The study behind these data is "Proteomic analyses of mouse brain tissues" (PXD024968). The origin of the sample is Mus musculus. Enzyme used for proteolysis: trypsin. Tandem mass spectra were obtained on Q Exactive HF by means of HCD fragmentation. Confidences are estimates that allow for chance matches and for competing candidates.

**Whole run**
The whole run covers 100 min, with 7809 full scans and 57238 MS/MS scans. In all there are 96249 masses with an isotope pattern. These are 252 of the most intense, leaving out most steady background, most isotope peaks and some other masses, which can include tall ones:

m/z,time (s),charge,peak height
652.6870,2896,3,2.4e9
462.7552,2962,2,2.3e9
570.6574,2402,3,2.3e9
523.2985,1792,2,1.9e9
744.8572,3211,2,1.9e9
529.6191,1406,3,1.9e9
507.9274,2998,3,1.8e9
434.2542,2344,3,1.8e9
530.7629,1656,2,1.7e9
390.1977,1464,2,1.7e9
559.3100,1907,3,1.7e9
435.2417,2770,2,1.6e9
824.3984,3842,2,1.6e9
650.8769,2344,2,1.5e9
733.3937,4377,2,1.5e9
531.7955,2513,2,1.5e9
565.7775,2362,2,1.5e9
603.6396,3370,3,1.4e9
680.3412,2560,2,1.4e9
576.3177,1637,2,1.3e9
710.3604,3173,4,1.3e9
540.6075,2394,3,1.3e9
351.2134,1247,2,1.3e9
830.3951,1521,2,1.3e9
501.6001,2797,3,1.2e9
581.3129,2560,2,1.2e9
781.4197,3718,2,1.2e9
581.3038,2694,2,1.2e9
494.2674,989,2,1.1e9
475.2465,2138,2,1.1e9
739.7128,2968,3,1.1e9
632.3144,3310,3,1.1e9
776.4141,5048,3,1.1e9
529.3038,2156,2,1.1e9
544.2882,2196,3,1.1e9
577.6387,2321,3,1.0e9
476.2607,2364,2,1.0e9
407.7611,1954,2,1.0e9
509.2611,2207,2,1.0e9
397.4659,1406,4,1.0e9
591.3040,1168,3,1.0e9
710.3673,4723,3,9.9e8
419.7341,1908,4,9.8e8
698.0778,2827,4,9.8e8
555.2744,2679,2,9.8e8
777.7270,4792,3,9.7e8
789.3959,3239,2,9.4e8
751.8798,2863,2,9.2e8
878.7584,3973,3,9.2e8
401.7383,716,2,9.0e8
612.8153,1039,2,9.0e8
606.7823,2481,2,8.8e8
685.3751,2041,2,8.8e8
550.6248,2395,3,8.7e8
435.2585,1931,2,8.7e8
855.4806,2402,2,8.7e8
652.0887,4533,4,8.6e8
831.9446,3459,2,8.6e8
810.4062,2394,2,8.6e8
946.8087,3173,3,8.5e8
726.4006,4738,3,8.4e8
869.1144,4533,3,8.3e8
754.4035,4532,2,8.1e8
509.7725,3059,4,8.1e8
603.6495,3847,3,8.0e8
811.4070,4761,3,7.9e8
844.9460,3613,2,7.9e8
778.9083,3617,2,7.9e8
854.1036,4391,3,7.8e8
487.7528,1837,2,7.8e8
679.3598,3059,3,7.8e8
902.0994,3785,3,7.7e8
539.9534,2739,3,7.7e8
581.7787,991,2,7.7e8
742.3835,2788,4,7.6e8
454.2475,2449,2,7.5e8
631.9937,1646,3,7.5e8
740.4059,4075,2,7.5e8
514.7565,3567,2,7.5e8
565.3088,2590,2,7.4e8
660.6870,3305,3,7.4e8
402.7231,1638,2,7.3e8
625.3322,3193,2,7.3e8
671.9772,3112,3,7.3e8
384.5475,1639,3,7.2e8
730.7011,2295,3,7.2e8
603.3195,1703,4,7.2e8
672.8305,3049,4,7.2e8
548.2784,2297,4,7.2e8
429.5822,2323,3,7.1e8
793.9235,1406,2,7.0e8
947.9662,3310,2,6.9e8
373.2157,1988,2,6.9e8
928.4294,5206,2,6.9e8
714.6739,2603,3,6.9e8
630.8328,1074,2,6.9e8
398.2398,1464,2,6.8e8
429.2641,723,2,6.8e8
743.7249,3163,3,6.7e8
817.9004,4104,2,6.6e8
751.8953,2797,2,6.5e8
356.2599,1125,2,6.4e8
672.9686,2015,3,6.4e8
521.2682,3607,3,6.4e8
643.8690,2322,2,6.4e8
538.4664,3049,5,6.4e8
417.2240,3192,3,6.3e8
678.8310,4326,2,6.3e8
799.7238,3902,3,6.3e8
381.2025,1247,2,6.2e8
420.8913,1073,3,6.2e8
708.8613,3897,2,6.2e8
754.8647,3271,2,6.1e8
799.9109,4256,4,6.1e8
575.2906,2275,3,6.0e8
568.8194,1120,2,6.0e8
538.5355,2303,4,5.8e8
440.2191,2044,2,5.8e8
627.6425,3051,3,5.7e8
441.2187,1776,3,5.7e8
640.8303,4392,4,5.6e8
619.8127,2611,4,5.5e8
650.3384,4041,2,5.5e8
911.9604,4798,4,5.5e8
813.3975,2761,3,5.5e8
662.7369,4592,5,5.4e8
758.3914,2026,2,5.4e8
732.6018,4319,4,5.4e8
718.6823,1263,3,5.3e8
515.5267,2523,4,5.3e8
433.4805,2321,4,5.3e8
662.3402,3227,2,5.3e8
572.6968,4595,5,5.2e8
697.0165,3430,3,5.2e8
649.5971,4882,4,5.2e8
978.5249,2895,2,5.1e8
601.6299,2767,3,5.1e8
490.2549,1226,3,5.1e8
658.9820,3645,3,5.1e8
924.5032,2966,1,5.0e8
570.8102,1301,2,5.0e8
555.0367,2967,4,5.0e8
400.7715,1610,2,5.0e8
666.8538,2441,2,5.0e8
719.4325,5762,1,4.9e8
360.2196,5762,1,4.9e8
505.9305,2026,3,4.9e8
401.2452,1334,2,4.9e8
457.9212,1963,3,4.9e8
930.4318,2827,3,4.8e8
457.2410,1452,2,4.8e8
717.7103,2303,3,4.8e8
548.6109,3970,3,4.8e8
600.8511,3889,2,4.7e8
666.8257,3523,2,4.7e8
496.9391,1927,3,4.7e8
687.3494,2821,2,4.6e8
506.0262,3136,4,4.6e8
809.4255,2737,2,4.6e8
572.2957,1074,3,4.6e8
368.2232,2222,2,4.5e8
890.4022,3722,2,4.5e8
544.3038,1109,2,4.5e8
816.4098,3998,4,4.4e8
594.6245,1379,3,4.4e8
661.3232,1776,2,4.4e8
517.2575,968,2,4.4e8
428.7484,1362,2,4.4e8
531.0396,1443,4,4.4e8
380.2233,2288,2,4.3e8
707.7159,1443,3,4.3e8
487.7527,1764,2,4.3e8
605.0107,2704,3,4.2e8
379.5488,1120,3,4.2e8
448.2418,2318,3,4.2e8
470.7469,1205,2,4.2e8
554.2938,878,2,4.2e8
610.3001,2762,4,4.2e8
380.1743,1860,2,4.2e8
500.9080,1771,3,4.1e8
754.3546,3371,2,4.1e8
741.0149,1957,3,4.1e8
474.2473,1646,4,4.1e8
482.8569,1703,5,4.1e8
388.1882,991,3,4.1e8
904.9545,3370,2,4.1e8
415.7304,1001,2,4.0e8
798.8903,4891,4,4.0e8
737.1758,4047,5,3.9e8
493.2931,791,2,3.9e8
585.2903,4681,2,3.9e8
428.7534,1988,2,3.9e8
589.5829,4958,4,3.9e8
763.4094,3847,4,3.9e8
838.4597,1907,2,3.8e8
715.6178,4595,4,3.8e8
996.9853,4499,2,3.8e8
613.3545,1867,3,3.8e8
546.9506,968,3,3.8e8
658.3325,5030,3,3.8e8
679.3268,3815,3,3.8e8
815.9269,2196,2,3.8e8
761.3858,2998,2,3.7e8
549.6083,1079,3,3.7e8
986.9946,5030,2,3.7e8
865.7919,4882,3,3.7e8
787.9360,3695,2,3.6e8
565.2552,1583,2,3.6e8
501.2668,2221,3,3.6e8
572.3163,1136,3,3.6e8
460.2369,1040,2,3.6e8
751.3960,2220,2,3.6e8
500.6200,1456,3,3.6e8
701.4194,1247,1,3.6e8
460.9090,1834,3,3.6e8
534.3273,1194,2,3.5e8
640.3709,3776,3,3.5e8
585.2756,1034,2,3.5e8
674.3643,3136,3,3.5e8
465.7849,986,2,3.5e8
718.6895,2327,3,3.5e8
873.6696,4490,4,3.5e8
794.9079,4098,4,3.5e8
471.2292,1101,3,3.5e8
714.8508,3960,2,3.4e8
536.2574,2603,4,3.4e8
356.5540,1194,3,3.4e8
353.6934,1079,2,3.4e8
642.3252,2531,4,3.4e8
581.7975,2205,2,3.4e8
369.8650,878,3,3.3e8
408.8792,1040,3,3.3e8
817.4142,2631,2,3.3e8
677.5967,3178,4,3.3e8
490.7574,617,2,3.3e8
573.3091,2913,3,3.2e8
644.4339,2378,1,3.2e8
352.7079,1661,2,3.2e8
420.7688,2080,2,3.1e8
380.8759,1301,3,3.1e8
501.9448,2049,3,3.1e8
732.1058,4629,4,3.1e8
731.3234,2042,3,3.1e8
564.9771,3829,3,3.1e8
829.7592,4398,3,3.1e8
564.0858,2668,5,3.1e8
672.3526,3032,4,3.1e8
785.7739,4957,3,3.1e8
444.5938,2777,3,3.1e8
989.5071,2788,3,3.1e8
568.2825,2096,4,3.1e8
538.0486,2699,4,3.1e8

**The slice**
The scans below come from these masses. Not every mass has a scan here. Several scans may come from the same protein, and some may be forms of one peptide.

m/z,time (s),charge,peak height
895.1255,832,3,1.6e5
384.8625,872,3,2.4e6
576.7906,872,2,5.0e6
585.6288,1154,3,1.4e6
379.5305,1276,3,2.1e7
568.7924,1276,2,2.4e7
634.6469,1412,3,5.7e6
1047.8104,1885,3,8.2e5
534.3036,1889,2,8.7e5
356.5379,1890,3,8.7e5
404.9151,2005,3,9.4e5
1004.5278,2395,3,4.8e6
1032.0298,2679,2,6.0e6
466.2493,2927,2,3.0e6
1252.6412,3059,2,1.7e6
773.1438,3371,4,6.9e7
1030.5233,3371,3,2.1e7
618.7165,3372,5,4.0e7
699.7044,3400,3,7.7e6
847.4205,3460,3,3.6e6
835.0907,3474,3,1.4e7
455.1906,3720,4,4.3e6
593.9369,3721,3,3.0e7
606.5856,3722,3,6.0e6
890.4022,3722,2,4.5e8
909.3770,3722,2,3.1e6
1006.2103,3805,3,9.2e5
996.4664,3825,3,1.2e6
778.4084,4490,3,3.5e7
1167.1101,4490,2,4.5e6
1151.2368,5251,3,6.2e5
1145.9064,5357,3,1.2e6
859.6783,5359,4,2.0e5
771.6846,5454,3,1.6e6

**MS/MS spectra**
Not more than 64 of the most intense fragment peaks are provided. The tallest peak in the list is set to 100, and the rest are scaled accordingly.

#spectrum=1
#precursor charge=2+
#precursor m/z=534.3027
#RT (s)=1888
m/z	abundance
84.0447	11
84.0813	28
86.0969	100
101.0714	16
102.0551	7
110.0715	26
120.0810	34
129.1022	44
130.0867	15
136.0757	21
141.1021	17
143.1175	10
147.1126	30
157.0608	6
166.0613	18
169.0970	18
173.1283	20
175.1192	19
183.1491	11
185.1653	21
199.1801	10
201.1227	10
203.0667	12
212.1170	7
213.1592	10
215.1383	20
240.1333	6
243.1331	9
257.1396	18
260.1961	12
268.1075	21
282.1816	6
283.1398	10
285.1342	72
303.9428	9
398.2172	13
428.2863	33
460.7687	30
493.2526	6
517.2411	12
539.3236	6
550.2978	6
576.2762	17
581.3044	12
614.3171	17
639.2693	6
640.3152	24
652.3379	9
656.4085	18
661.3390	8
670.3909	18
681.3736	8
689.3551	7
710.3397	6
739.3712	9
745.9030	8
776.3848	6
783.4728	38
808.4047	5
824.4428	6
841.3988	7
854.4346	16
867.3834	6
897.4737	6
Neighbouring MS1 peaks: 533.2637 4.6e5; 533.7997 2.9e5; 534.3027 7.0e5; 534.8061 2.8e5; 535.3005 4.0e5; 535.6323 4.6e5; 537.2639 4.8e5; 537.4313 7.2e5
Peak annotations: [(84.04, "Q-17 immonium"), (84.08, "K-17 immonium"), (86.10, "L/I immonium"), (101.07, "Q immonium"), (110.07, "H immonium"), (120.08, "F immonium"), (129.10, "y1-18"), (130.09, "y1-17"), (141.10, "internal PA-28"), (147.11, "y1"), (169.10, "internal PA"), (257.14, "a2"), (260.20, "y2"), (282.18, "internal PAL"), (285.13, "b2"), (398.22, "b3"), (428.29, "y4"), (460.77, "y8^2+"), (493.25, "internal HINQ"), (539.32, "y5-17"), (640.32, "b5"), (670.39, "y6"), (783.47, "y7"), (808.40, "b7")]
Leading candidate: FHINQPALK
Confidence: high, 99%
Source protein: Outer mitochondrial transmembrane helix translocase (Atad1, Q9D5T0)

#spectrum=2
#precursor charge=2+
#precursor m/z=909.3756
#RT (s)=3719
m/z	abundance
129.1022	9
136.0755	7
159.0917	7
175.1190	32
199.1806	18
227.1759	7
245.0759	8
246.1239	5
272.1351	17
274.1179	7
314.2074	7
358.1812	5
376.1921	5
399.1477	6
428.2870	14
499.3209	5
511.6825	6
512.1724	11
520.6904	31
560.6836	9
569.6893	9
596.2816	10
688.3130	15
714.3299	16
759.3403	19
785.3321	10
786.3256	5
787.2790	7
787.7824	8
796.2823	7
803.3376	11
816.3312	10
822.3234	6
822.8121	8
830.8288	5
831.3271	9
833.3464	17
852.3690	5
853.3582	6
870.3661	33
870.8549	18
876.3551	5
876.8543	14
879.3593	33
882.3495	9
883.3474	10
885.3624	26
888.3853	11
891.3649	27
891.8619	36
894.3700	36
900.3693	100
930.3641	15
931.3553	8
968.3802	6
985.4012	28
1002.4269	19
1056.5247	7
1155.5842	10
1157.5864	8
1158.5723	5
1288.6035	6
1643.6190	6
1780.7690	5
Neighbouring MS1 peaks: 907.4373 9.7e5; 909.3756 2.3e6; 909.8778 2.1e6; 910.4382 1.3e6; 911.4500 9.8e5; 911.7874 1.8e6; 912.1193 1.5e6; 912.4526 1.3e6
Peak annotations: [(136.08, "Y immonium"), (159.09, "W immonium"), (175.12, "y1"), (199.18, "a2"), (227.18, "b2"), (246.12, "internal SW-28"), (272.14, "y2-17"), (274.12, "internal SW"), (314.21, "b3"), (358.18, "y3-18"), (376.19, "y3"), (569.69, "y9-17^2+"), (596.28, "y5"), (759.34, "y6"), (787.28, "y12-18^2+"), (787.78, "y12-17^2+"), (796.28, "y12^2+"), (816.33, "b6"), (870.37, "y7-18"), (888.39, "y7"), (900.37, "precursor-18^2+"), (930.36, "b7"), (985.40, "y8-17"), (1002.43, "y8"), (1643.62, "b13")]
Leading candidate: LISWYDNEYGYSNR plus a calcium ion in place of two protons (+37.947 Da), site not determined
Confidence: fairly high, 90%
Source protein: Glyceraldehyde-3-phosphate dehydrogenase (Gapdh, P16858)

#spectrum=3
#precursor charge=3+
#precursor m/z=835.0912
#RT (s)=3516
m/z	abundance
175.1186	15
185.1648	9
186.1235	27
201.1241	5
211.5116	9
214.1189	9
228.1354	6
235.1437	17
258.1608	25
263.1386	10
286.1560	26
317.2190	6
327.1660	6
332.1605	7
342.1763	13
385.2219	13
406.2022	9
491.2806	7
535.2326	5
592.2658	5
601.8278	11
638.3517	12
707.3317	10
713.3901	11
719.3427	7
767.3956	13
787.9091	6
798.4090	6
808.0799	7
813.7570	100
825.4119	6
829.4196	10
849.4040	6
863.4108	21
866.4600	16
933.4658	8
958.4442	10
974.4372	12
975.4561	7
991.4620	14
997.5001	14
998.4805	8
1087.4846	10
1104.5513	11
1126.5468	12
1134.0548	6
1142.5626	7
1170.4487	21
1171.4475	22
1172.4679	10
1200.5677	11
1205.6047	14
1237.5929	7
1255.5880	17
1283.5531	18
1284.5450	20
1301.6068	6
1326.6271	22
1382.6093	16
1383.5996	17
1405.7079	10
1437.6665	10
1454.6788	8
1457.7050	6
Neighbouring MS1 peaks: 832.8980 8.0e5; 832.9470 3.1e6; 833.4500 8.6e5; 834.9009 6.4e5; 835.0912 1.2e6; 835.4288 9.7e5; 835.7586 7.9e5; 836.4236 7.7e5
Peak annotations: [(235.14, "b5-18^2+"), (317.22, "y3"), (798.41, "y8"), (829.42, "precursor-17^3+"), (933.47, "b9"), (958.44, "y9"), (1087.48, "y10"), (1200.57, "y11"), (1457.71, "y14")]
Leading candidate: TKTGVGYPQ[+0.9840]LSAVIEC[+57.0215]ADSAHGLK
Confidence: low, 55%
Could also be: TKTGVGYPQLSAVIEC[+57.0215]ADSAHGLK at M+1 [very low, 35%]
Source protein: GMP reductase 1 (Gmpr, Q9DCZ1)

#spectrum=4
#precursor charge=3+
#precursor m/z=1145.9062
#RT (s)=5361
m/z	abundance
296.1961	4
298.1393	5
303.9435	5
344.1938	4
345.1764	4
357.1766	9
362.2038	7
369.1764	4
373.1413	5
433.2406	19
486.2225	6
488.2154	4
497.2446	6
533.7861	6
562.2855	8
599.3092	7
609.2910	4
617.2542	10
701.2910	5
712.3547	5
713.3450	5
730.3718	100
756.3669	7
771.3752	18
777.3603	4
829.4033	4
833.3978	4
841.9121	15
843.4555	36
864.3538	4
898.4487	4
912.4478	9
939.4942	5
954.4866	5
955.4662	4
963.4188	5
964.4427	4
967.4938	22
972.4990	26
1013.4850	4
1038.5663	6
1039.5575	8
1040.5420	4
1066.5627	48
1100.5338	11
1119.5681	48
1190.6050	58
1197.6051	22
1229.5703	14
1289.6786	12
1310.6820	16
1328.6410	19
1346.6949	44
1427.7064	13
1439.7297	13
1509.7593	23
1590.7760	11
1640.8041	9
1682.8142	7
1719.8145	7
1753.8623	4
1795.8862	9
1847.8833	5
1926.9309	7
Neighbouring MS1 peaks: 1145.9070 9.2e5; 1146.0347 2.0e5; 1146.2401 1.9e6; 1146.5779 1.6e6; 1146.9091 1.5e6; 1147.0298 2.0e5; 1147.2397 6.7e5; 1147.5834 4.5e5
Peak annotations: [(296.20, "internal PVV"), (298.14, "internal PAE"), (344.19, "y3-18"), (345.18, "y3-17"), (357.18, "y7-17^2+"), (362.20, "y3"), (369.18, "internal PAEA"), (433.24, "y4"), (486.22, "internal LENE"), (488.22, "internal MLEN"), (533.79, "b10^2+"), (562.29, "y5"), (599.31, "b11^2+"), (713.35, "y7-17"), (730.37, "y7"), (771.38, "b7"), (833.40, "b15-17^2+"), (841.91, "b15^2+"), (843.46, "y8"), (898.45, "b16^2+"), (939.49, "a9"), (954.49, "y9-18"), (955.47, "y9-17"), (967.49, "b9"), (972.50, "y9"), (1038.57, "a10"), (1066.56, "b10"), (1119.57, "y10"), (1190.61, "y11"), (1197.61, "b11"), (1289.68, "y12"), (1310.68, "b12"), (1346.69, "y13"), (1439.73, "b13"), (1509.76, "y14"), (1640.80, "y15"), (1682.81, "b15"), (1795.89, "b16"), (1926.93, "b17")]
Leading candidate: SAIRDNNPVVMLENELMYGVAFELPAEAQSK
Confidence: high, 99%
Source protein: Pyruvate dehydrogenase E1 component subunit beta, mitochondrial (Pdhb, Q9D051)

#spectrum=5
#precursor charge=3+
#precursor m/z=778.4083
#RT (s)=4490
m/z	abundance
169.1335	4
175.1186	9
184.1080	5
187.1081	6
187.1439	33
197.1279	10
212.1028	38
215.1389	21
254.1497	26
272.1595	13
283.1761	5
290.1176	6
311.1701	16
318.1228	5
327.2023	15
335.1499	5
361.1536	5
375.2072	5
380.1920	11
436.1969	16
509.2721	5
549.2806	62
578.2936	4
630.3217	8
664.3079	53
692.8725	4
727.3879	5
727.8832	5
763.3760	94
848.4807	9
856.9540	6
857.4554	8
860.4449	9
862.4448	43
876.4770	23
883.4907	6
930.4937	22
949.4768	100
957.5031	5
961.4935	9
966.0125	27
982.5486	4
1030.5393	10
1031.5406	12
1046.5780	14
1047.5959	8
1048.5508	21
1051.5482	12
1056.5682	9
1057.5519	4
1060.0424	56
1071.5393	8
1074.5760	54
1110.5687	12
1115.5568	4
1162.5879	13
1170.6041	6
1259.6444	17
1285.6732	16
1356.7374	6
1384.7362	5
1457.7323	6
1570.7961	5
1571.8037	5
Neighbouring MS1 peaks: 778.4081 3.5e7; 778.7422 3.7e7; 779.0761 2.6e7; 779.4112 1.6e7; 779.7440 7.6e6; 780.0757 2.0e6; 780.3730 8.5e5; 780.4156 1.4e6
Peak annotations: [(175.12, "y1"), (184.11, "internal PN-28"), (187.11, "internal VS"), (187.14, "a2"), (197.13, "b2-18"), (212.10, "internal PN"), (215.14, "b2"), (254.15, "b3-18"), (272.16, "b3"), (290.12, "internal TGM"), (311.17, "internal PNV"), (318.12, "y2-17"), (335.15, "y2"), (361.15, "internal TGMA"), (436.20, "y3"), (509.27, "internal PTPNV"), (549.28, "y4"), (630.32, "y11^2+"), (664.31, "y5"), (692.87, "b13^2+"), (727.39, "b14-18^2+"), (727.88, "b14-17^2+"), (763.38, "y6"), (848.48, "a8"), (856.95, "y15^2+"), (857.46, "y15^2+ iso1"), (862.44, "y7"), (876.48, "b8"), (930.49, "y16^2+"), (949.48, "y8"), (957.50, "y17-17^2+"), (966.01, "y17^2+"), (1030.54, "y9-18"), (1031.54, "y18^2+"), (1046.58, "a10"), (1048.55, "y9"), (1056.57, "b10-18"), (1057.55, "b10-17"), (1060.04, "y19^2+"), (1071.54, "b20-17^2+"), (1074.58, "b10"), (1110.57, "y20^2+"), (1162.59, "y10"), (1259.64, "y11"), (1285.67, "b12"), (1356.74, "a13"), (1384.74, "b13"), (1457.73, "y13")]
Leading candidate: LTGMAFRVPTPNVSVVDLTC[+57.0215]R
Confidence: high, 99%
Source protein: Glyceraldehyde-3-phosphate dehydrogenase (Gapdh, P16858) (or a close relative)

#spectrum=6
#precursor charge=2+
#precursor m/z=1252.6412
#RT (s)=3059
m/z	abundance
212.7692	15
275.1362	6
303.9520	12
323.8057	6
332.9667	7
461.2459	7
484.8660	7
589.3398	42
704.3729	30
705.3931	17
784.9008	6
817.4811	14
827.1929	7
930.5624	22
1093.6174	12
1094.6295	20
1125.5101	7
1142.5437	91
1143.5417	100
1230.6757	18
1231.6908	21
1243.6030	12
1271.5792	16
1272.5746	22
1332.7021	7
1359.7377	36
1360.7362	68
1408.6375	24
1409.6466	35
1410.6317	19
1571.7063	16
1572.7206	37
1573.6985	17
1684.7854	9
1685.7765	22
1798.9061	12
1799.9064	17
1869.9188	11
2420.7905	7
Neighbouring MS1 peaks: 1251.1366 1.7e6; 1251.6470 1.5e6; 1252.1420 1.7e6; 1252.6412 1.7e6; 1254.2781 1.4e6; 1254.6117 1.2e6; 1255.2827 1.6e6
Peak annotations: none
Leading candidate: unidentified
Part of the spectrum fits: KYEVLALLYHEPPEDDKASQR [z=2] - y4 461.25, y5 589.34, y6 704.37, b7 817.48, b8 930.56, y10 1142.54, y11 1271.58, b11 1359.74, y12 1408.64, y13 1571.71, y14 1684.79

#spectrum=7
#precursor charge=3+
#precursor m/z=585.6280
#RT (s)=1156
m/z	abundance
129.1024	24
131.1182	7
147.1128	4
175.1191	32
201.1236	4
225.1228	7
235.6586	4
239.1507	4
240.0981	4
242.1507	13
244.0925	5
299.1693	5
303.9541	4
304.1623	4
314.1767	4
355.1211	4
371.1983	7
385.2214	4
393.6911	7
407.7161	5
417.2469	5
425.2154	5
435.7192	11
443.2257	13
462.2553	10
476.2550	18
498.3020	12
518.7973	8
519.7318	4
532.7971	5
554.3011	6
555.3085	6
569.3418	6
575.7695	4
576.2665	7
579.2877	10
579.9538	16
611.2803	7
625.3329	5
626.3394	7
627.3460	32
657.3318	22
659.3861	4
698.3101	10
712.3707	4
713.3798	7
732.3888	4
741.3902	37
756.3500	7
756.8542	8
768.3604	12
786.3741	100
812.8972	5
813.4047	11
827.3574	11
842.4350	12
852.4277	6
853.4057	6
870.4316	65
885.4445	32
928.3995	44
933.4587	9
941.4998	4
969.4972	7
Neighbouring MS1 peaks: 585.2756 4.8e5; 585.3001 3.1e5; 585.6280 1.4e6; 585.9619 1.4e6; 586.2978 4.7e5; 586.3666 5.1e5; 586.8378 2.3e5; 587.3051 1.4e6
Peak annotations: [(129.10, "y1-18"), (147.11, "y1"), (371.20, "y6^2+"), (435.72, "y7^2+"), (443.23, "b7^2+"), (579.95, "precursor-17^3+"), (741.39, "y6"), (852.43, "y7-18"), (853.41, "y7-17"), (870.43, "y7"), (885.44, "b7")]
Leading candidate: HTYQLELESLHQEK
Confidence: low, 60%
Source protein: Isoform 5 of Dystonin (Dst, Q91ZU6-5), if the peptide is right

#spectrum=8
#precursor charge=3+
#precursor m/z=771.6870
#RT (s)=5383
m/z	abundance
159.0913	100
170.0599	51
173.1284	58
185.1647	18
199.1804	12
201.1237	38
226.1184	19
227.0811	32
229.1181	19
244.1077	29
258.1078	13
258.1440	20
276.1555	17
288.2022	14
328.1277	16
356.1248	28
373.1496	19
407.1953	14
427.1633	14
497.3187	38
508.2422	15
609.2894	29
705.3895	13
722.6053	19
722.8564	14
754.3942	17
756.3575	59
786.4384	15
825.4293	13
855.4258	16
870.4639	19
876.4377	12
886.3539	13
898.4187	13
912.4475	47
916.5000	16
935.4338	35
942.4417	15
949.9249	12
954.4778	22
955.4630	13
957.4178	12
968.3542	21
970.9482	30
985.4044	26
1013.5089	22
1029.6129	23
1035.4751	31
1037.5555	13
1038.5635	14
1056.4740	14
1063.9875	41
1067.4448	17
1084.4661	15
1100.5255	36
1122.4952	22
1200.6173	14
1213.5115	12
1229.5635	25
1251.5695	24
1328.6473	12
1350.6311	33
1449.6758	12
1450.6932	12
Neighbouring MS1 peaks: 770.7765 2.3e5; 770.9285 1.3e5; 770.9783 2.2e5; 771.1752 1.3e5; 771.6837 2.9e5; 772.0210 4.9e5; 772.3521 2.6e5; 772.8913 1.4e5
Peak annotations: [(159.09, "W immonium"), (201.12, "internal VE-28"), (229.12, "internal VE"), (244.11, "b2"), (258.11, "internal GEA"), (258.14, "y2-18"), (276.16, "y2"), (373.15, "b3"), (407.20, "y3"), (508.24, "y4"), (609.29, "y5"), (756.36, "y6"), (855.43, "y7"), (912.45, "y8"), (935.43, "y17^2+"), (970.95, "y18^2+"), (985.40, "b9"), (1035.48, "y19^2+"), (1056.47, "a10"), (1063.99, "y20^2+"), (1084.47, "b10"), (1100.53, "y10"), (1213.51, "b11"), (1229.56, "y11"), (1328.65, "y12")]
Leading candidate: WGEAGAEYVVESTGVFTTMEK, carrying a sodium ion in place of a proton (+21.982 Da) at an undetermined site
Confidence: fairly high, 90%
Source protein: Glyceraldehyde-3-phosphate dehydrogenase (Gapdh, P16858)

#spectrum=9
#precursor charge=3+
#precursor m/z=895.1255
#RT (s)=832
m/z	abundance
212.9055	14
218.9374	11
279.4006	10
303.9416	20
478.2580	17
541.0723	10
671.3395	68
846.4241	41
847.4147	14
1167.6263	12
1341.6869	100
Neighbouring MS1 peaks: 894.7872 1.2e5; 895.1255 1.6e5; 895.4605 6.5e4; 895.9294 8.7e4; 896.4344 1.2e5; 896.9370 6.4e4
Peak annotations: none
Leading candidate: unknown

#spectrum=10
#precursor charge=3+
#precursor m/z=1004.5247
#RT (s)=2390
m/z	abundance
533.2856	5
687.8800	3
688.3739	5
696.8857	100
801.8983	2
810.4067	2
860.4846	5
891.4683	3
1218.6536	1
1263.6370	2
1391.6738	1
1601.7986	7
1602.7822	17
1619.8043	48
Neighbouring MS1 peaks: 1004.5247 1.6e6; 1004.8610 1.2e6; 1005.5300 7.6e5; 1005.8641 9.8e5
Peak annotations: none
Leading candidate: no reliable match

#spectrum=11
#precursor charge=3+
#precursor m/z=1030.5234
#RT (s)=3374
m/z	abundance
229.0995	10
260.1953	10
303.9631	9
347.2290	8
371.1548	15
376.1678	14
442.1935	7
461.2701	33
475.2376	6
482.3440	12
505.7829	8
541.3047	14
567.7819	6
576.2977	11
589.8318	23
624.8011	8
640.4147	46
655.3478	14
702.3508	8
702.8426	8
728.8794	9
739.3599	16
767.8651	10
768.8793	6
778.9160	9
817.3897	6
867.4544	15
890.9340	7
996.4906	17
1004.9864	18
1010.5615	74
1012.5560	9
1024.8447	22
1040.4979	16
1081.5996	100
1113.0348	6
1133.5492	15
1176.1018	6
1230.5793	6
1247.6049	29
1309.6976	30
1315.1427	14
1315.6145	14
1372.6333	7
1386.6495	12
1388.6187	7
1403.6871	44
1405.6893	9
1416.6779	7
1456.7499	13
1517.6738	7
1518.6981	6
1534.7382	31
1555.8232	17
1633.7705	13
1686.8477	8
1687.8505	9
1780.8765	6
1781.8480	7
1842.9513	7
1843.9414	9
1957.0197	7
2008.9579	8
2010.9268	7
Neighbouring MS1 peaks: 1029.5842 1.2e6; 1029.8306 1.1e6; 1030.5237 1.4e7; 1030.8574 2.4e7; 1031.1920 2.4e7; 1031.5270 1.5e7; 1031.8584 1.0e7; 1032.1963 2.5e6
Peak annotations: [(229.10, "internal PM"), (260.20, "y2"), (347.23, "y3"), (371.15, "internal PSAD"), (376.17, "internal PMF"), (442.19, "internal PSADA"), (461.27, "y4"), (475.24, "internal PMFV"), (482.34, "b4"), (505.78, "b10^2+"), (541.30, "b11^2+"), (576.30, "y5"), (589.83, "b12^2+"), (640.41, "b6"), (655.35, "b13^2+"), (702.35, "y12^2+"), (728.88, "b14^2+"), (739.36, "y6"), (767.87, "y13^2+"), (817.39, "y14^2+"), (867.45, "y7"), (890.93, "y15^2+"), (996.49, "y8"), (1004.99, "y17^2+"), (1010.56, "b10"), (1024.84, "precursor-17^3+"), (1040.50, "y18^2+"), (1081.60, "b11"), (1133.55, "y9"), (1176.10, "b22^2+"), (1230.58, "y10-17"), (1247.60, "y10"), (1309.70, "b13"), (1315.14, "b24^2+"), (1386.65, "y12-17"), (1403.69, "y12"), (1456.75, "b14"), (1534.74, "y13"), (1555.82, "b15"), (1633.77, "y14"), (1686.85, "b16"), (1687.85, "b16 iso1"), (1780.88, "y15"), (1842.95, "b18"), (1843.94, "b18 iso1"), (1957.02, "b19"), (2008.96, "y17")]
Leading candidate: RVIISAPSADAPMFVMGVNHEKYDNSLK
Confidence: high, 99%
Source protein: Glyceraldehyde-3-phosphate dehydrogenase (Gapdh, P16858)

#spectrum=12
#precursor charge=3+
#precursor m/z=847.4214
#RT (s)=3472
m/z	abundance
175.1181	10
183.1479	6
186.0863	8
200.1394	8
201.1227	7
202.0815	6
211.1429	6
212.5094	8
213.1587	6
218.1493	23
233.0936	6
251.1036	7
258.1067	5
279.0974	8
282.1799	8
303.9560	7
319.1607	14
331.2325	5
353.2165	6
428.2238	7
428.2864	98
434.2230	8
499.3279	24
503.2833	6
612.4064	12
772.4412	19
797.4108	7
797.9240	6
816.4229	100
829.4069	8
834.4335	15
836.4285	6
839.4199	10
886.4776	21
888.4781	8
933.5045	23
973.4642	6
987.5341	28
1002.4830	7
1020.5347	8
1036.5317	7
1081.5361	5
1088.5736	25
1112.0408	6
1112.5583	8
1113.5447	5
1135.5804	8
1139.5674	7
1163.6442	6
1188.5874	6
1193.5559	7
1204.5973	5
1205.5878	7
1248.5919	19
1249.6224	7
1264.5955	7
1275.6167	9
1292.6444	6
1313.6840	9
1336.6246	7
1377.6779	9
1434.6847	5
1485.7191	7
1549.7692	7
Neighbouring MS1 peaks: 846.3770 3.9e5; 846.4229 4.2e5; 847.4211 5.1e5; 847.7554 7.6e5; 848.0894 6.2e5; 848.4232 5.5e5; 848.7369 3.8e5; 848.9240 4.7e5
Peak annotations: [(183.15, "internal PL-28"), (186.09, "internal NA"), (200.14, "y2-18"), (201.12, "y2-17"), (202.08, "internal NS"), (211.14, "internal PL"), (213.16, "internal IV"), (218.15, "y2"), (251.10, "a2"), (279.10, "b2"), (282.18, "internal LAP"), (331.23, "y3"), (353.22, "internal APLA"), (428.29, "y4"), (499.33, "y5"), (612.41, "y6"), (772.44, "y7"), (816.42, "b7-18"), (834.43, "b7"), (886.48, "y8"), (933.50, "b8"), (987.53, "y9"), (1020.53, "b9"), (1088.57, "y10"), (1188.59, "b11-17"), (1248.59, "y11"), (1275.62, "b12-17"), (1292.64, "b12")]
Leading candidate: YDNSLKIVSNASC[+57.0215]TTNC[+57.0215]LAPLAK
Confidence: high, 99%
Source protein: Glyceraldehyde-3-phosphate dehydrogenase (Gapdh, P16858)

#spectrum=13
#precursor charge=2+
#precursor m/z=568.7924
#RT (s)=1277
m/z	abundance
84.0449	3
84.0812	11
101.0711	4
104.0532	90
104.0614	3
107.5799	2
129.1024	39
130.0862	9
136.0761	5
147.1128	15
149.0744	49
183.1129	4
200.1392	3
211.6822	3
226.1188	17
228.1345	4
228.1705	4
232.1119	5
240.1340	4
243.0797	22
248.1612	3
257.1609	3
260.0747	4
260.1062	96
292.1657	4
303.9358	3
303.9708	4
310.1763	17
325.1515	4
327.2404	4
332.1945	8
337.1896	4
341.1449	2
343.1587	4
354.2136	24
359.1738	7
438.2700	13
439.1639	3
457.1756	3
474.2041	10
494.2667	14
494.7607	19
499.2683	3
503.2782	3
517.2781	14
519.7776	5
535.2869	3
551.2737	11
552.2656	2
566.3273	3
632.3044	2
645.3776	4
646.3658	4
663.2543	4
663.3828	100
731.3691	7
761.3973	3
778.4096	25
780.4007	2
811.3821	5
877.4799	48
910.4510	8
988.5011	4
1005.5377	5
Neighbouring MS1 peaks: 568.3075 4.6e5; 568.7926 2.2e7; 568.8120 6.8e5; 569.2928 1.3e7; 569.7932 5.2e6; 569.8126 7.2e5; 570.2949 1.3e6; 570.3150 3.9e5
Peak annotations: [(84.04, "Q-17 immonium"), (84.08, "K-17 immonium"), (101.07, "Q immonium"), (104.05, "M immonium"), (129.10, "y1-18"), (130.09, "y1-17"), (136.08, "Y immonium"), (147.11, "y1"), (200.14, "internal QV-28"), (226.12, "internal PQ"), (228.13, "internal QV"), (232.11, "a2"), (243.08, "b2-17"), (257.16, "internal QK"), (260.11, "b2"), (292.17, "y2-18"), (310.18, "y2"), (332.19, "y5^2+"), (341.14, "internal DPQ"), (343.16, "internal QVD"), (354.21, "internal PQK"), (359.17, "b3"), (438.27, "y3"), (457.18, "b4-17"), (474.20, "b4"), (494.27, "y8-18^2+"), (494.76, "y8-17^2+"), (517.28, "internal PQKY"), (566.33, "y4"), (663.38, "y5"), (778.41, "y6"), (877.48, "y7"), (988.50, "y8-17"), (1005.54, "y8")]
Leading candidate: MQVDPQKYK
Confidence: high, 99%
Source protein: Solute carrier family 25 member 3 (Slc25a3, Q8VEM8)

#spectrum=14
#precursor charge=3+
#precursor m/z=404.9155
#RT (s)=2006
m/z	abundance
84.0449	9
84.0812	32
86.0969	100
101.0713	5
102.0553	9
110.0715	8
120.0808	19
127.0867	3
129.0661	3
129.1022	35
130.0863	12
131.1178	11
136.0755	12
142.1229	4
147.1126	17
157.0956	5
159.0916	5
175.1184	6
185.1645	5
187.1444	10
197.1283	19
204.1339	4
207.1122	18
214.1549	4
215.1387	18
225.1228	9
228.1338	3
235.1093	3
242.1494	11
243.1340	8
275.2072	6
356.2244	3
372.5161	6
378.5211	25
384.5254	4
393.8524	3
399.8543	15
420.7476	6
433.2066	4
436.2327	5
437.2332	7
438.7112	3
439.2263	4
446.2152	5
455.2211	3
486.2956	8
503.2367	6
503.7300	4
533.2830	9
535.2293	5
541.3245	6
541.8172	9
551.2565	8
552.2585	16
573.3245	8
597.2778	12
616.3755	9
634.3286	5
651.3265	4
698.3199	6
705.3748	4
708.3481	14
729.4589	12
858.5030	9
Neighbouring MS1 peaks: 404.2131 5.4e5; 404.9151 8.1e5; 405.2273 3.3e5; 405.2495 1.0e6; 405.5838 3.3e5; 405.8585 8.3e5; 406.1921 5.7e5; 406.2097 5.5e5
Peak annotations: [(84.04, "E-18 immonium"), (84.08, "K-17 immonium"), (86.10, "L/I immonium"), (101.07, "Q immonium"), (102.06, "E immonium"), (129.10, "y1-18"), (130.09, "y1-17"), (147.11, "y1"), (356.22, "b6^2+"), (420.75, "y7-18^2+"), (541.32, "y9-18^2+"), (541.82, "y9-17^2+"), (729.46, "y6"), (858.50, "y7")]
Leading candidate: LLQEKVNQLK
Confidence: medium, 75%
Could also be: LQLEKVNQLK [very low, 15%]
Source protein: Ninein (Nin, Q61043), if the peptide is right

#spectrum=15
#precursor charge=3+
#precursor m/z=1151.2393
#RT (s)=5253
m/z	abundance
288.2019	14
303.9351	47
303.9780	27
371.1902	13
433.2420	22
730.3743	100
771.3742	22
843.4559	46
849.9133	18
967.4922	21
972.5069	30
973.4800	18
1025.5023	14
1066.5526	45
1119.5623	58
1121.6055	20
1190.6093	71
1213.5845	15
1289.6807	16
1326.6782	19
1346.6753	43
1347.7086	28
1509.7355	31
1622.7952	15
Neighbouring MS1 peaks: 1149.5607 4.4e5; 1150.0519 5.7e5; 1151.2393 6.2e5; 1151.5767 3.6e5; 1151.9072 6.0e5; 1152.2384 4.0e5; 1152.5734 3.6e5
Compared with scan 4, this peptide measures about 16.00 Da heavier. The peaks in common include that scan's y7, y8, y9, y10, y11, y12, y13 and y14. Moved by the same mass, divided by the ion's charge: scan 4's b11 to 1213.58, b12 to 1326.68, b15^2+ to 849.91.
Peak annotations: [(433.24, "y4"), (730.37, "y7"), (771.37, "b7"), (843.46, "y8"), (849.91, "b15^2+"), (967.49, "b9"), (972.51, "y9"), (1066.55, "b10"), (1119.56, "y10"), (1190.61, "y11"), (1213.58, "b11"), (1289.68, "y12"), (1326.68, "b12"), (1346.68, "y13"), (1509.74, "y14"), (1622.80, "y15-18")]
Leading candidate: SAIRDNNPVVM[+15.9949]LENELMYGVAFELPAEAQSK
Confidence: high, 99%
Source protein: Pyruvate dehydrogenase E1 component subunit beta, mitochondrial (Pdhb, Q9D051)

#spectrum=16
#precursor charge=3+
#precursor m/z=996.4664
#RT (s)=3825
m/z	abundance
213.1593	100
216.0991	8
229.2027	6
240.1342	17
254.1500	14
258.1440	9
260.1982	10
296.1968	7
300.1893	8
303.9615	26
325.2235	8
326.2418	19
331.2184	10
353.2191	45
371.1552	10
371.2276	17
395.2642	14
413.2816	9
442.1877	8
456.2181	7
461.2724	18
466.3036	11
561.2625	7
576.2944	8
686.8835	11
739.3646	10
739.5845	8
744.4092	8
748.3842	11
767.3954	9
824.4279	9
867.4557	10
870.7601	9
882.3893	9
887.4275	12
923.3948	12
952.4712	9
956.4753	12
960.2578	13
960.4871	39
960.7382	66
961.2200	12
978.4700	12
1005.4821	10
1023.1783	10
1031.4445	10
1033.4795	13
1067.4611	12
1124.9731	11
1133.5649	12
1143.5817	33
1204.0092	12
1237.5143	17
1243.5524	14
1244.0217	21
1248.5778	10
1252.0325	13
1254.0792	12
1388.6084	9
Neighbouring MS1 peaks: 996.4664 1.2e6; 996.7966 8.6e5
Peak annotations: [(213.16, "b2"), (260.20, "y2"), (326.24, "b3"), (371.16, "internal PSAD"), (395.26, "b4-18"), (413.28, "b4"), (461.27, "y4"), (466.30, "b5-18"), (576.29, "y5"), (739.36, "y6"), (867.46, "y7"), (1067.46, "y18^2+"), (1124.97, "y19^2+"), (1204.01, "y21^2+"), (1243.55, "y22-18^2+"), (1244.02, "y22-17^2+")]
Leading candidate: VIISAPSADAPMFVM[+15.9949]GVNHEKYDNSLK with a calcium ion in place of two protons (+37.947 Da); the site is not settled
Confidence: very low, 25%
Could also be: VIISAPSADAPM[+15.9949]FVMGVNHEKYDNSLK with a calcium ion in place of two protons (+37.947 Da); the site is not settled [very low, 10%]
Source protein: Glyceraldehyde-3-phosphate dehydrogenase (Gapdh, P16858), if the peptide is right

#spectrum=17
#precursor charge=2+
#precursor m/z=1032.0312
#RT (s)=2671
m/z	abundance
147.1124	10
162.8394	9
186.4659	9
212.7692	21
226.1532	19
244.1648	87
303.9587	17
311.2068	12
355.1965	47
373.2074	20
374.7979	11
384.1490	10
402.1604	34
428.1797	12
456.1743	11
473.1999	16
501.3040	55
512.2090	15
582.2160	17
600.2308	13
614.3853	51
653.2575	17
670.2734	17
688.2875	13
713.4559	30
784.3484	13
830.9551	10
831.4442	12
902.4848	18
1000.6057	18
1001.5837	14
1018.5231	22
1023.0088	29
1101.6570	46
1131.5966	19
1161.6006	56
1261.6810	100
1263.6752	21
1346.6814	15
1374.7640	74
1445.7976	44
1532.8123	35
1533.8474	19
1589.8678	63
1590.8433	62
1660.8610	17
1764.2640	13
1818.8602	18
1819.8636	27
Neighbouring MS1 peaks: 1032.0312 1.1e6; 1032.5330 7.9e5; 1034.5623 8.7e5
Peak annotations: none
Leading candidate: unknown
Part of the spectrum fits: ATNDAGSALC[+57.0215]TSSIVIKEPK [z=2] - y1 147.11, y2 244.16, y3 373.21, b4 402.16, b5 473.20, y4 501.30, y5 614.39, b8 688.29, y6 713.46, y9 1000.61, y10 1101.66, y11 1261.68, y12 1374.76, y13 1445.80

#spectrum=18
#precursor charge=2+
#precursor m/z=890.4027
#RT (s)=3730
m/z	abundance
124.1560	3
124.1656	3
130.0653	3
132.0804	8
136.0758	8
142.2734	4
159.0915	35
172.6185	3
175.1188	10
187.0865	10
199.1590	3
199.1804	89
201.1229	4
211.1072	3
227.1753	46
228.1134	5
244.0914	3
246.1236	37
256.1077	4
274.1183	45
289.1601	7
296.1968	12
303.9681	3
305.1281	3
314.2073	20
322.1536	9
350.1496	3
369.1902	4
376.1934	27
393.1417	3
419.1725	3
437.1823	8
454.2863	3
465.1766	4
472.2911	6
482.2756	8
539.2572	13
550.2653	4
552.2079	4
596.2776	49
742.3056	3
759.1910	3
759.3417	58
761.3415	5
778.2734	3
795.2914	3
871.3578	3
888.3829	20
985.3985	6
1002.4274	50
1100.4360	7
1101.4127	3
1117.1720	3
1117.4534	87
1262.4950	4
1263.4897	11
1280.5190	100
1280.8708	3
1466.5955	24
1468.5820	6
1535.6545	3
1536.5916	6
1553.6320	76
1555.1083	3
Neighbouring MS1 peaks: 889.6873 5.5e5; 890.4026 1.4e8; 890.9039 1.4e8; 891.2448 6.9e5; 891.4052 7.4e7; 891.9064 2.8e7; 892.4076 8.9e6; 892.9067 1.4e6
Against scan 2, this peptide measures about 37.95 Da lighter. Recurring here: scan 2's b2, b3, y1, y3, y5, y6, y7 and y8.
Peak annotations: [(136.08, "Y immonium"), (159.09, "W immonium"), (175.12, "y1"), (199.18, "a2"), (201.12, "internal IS"), (227.18, "b2"), (244.09, "internal NE"), (246.12, "internal SW-28"), (256.11, "internal SW-18"), (274.12, "internal SW"), (289.16, "y2"), (296.20, "b3-18"), (314.21, "b3"), (322.15, "internal WY-28"), (350.15, "internal WY"), (376.19, "y3"), (393.14, "internal YDN"), (419.17, "internal SWY-18"), (437.18, "internal SWY"), (465.18, "internal WYD"), (482.28, "b4-18"), (539.26, "y4"), (550.27, "internal ISWY"), (552.21, "internal SWYD"), (596.28, "y5"), (759.34, "y6"), (871.36, "y7-17"), (888.38, "y7"), (985.40, "y8-17"), (1002.43, "y8"), (1100.44, "y9-17"), (1117.45, "y9"), (1262.50, "y10-18"), (1263.49, "y10-17"), (1280.52, "y10"), (1466.60, "y11"), (1536.59, "y12-17"), (1553.63, "y12")]
Leading candidate: LISWYDNEYGYSNR
Confidence: high, 99%
Source protein: Glyceraldehyde-3-phosphate dehydrogenase (Gapdh, P16858)

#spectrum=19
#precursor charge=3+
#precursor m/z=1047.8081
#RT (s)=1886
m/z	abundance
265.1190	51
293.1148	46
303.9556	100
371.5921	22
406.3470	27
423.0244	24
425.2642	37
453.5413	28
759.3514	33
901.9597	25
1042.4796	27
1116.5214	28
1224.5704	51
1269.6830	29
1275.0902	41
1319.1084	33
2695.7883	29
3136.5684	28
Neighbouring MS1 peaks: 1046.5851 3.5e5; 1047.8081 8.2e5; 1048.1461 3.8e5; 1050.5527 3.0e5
Peak annotations: [(265.12, "a2"), (293.11, "b2"), (425.26, "y3"), (1116.52, "y18^2+"), (1224.57, "y20^2+"), (1275.09, "y21^2+")]
Leading candidate: EYVNSTSEESHDEDEIRPVQQQ[+0.9840]DLHR
Confidence: very low, 20%
Could also be: EYVNSTSEESHDEDEIRPVQQ[+0.9840]QDLHR [very low, 20%]; EYVNSTSEESHDEDEIRPVQ[+0.9840]QQDLHR [very low, 15%]
Source protein: Outer mitochondrial transmembrane helix translocase (Atad1, Q9D5T0), if the peptide is right

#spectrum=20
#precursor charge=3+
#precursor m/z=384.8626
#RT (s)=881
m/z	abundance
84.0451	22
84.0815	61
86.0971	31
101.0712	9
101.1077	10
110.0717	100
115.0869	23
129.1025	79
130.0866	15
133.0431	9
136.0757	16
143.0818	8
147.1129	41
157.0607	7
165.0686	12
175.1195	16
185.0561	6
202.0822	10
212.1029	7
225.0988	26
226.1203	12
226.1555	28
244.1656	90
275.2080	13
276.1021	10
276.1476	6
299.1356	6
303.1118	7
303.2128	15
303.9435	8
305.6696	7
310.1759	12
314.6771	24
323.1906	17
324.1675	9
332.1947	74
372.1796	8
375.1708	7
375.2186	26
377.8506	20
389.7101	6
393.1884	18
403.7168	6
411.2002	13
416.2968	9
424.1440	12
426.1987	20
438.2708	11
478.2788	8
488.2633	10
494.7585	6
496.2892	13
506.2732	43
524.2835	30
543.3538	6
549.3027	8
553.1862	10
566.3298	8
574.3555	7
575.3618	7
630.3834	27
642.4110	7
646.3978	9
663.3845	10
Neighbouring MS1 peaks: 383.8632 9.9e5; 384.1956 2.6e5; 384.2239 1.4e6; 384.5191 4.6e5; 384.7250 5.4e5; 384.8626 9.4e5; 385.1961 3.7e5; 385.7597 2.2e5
Relative to scan 13, this peptide measures about 16.00 Da heavier. The peaks in common include that scan's y1, y2, y3, y4, y5 and y5^2+. Moved by the same mass: that scan's b2 to 276.10, b3 to 375.17.
Peak annotations: [(84.05, "Q-17 immonium"), (84.08, "K-17 immonium"), (101.07, "Q immonium"), (101.11, "K immonium"), (129.10, "y1-18"), (130.09, "y1-17"), (136.08, "Y immonium"), (147.11, "y1"), (212.10, "b2-64"), (276.10, "b2"), (310.18, "y2"), (332.19, "y5^2+"), (375.17, "b3"), (389.71, "y6^2+"), (426.20, "b4-64"), (438.27, "y3"), (494.76, "y8-17^2+"), (549.30, "y4-17"), (566.33, "y4"), (663.38, "y5")]
Leading candidate: M[+15.9949]QVDPQKYK
Confidence: high, 99%
Source protein: Solute carrier family 25 member 3 (Slc25a3, Q8VEM8)

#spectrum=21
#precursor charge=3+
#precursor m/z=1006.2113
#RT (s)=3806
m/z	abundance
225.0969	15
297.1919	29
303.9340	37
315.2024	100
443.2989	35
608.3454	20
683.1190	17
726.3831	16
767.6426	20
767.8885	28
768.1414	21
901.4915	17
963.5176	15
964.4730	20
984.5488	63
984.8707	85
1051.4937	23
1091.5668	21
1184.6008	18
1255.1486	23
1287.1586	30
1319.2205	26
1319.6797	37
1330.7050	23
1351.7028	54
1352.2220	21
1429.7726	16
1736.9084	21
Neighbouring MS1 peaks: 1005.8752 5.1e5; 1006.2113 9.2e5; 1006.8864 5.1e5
Peak annotations: [(297.19, "y3-18"), (315.20, "y3"), (443.30, "y4"), (608.35, "y10^2+"), (963.52, "y17^2+"), (1287.16, "b23^2+"), (1330.71, "y11"), (1429.77, "y12")]
Leading candidate: LTGM[+15.9949]AFRVPTPNVSVVDLTC[+57.0215]RLEKPAK at M+1
Confidence: low, 55%
Source protein: Glyceraldehyde-3-phosphate dehydrogenase (Gapdh, P16858), if the peptide is right

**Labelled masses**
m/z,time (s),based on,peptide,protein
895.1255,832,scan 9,unlabelled,-
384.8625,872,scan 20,M[+15.9949]QVDPQKYK,Slc25a3
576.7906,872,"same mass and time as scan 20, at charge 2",M[+15.9949]QVDPQKYK,Slc25a3
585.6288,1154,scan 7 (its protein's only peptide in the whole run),HTYQLELESLHQEK (uncertain),"Dst, if the peptide is right (rests on one peptide)"
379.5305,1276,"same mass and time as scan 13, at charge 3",MQVDPQKYK,Slc25a3
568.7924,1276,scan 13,MQVDPQKYK,Slc25a3
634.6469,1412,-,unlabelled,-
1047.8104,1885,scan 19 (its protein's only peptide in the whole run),EYVNSTSEESHDEDEIRPVQQQ[+0.9840]DLHR (only a guess),"Atad1, if the peptide is right (rests on one peptide)"
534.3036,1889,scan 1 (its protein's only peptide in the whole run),FHINQPALK,Atad1 (rests on one peptide)
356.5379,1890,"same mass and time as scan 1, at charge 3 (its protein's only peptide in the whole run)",FHINQPALK,Atad1 (rests on one peptide)
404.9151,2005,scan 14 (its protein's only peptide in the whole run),LLQEKVNQLK (uncertain),"Nin, if the peptide is right (rests on one peptide)"
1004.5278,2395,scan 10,unlabelled,-
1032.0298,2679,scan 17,unlabelled,-
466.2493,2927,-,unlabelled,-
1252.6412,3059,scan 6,unlabelled,-
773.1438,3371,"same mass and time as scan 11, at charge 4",RVIISAPSADAPMFVMGVNHEKYDNSLK,Gapdh
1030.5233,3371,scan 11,RVIISAPSADAPMFVMGVNHEKYDNSLK,Gapdh
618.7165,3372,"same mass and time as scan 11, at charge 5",RVIISAPSADAPMFVMGVNHEKYDNSLK,Gapdh
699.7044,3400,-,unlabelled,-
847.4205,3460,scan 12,YDNSLKIVSNASC[+57.0215]TTNC[+57.0215]LAPLAK,Gapdh
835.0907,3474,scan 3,TKTGVGYPQ[+0.9840]LSAVIEC[+57.0215]ADSAHGLK (uncertain),Gmpr
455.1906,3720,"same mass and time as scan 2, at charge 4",LISWYDNEYGYSNR with a calcium ion in place of two protons (+37.947 Da); the site is not settled,Gapdh
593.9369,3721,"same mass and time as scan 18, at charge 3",LISWYDNEYGYSNR,Gapdh
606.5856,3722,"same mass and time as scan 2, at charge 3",LISWYDNEYGYSNR + a calcium ion in place of two protons (+37.947 Da) (site open),Gapdh
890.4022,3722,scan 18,LISWYDNEYGYSNR,Gapdh
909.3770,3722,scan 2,"LISWYDNEYGYSNR, carrying a calcium ion in place of two protons (+37.947 Da) at an undetermined site",Gapdh
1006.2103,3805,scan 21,LTGM[+15.9949]AFRVPTPNVSVVDLTC[+57.0215]RLEKPAK at M+1 (uncertain),"Gapdh, if the peptide is right"
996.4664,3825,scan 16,"VIISAPSADAPMFVM[+15.9949]GVNHEKYDNSLK, carrying a calcium ion in place of two protons (+37.947 Da) at an undetermined site (only a guess)","Gapdh, if the peptide is right"
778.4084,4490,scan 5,LTGMAFRVPTPNVSVVDLTC[+57.0215]R,Gapdh (or a close relative)
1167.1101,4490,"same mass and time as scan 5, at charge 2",LTGMAFRVPTPNVSVVDLTC[+57.0215]R,Gapdh (or a close relative)
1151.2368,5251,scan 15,SAIRDNNPVVM[+15.9949]LENELMYGVAFELPAEAQSK,Pdhb
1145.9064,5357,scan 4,SAIRDNNPVVMLENELMYGVAFELPAEAQSK,Pdhb
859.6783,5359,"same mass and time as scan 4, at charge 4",SAIRDNNPVVMLENELMYGVAFELPAEAQSK,Pdhb
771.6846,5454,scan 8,"WGEAGAEYVVESTGVFTTMEK plus a sodium ion in place of a proton (+21.982 Da), site not determined",Gapdh

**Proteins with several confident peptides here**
- Scans 2, 5, 8, 11, 12 and 18: 5 peptides of Glyceraldehyde-3-phosphate dehydrogenase (Gapdh, P16858). These scans cover residues 85-105, 116-160, 226-246 and 308-321 of its 333 residues. 1 of the peptides could also come from a close relative. Scans 16 and 21 may belong here too.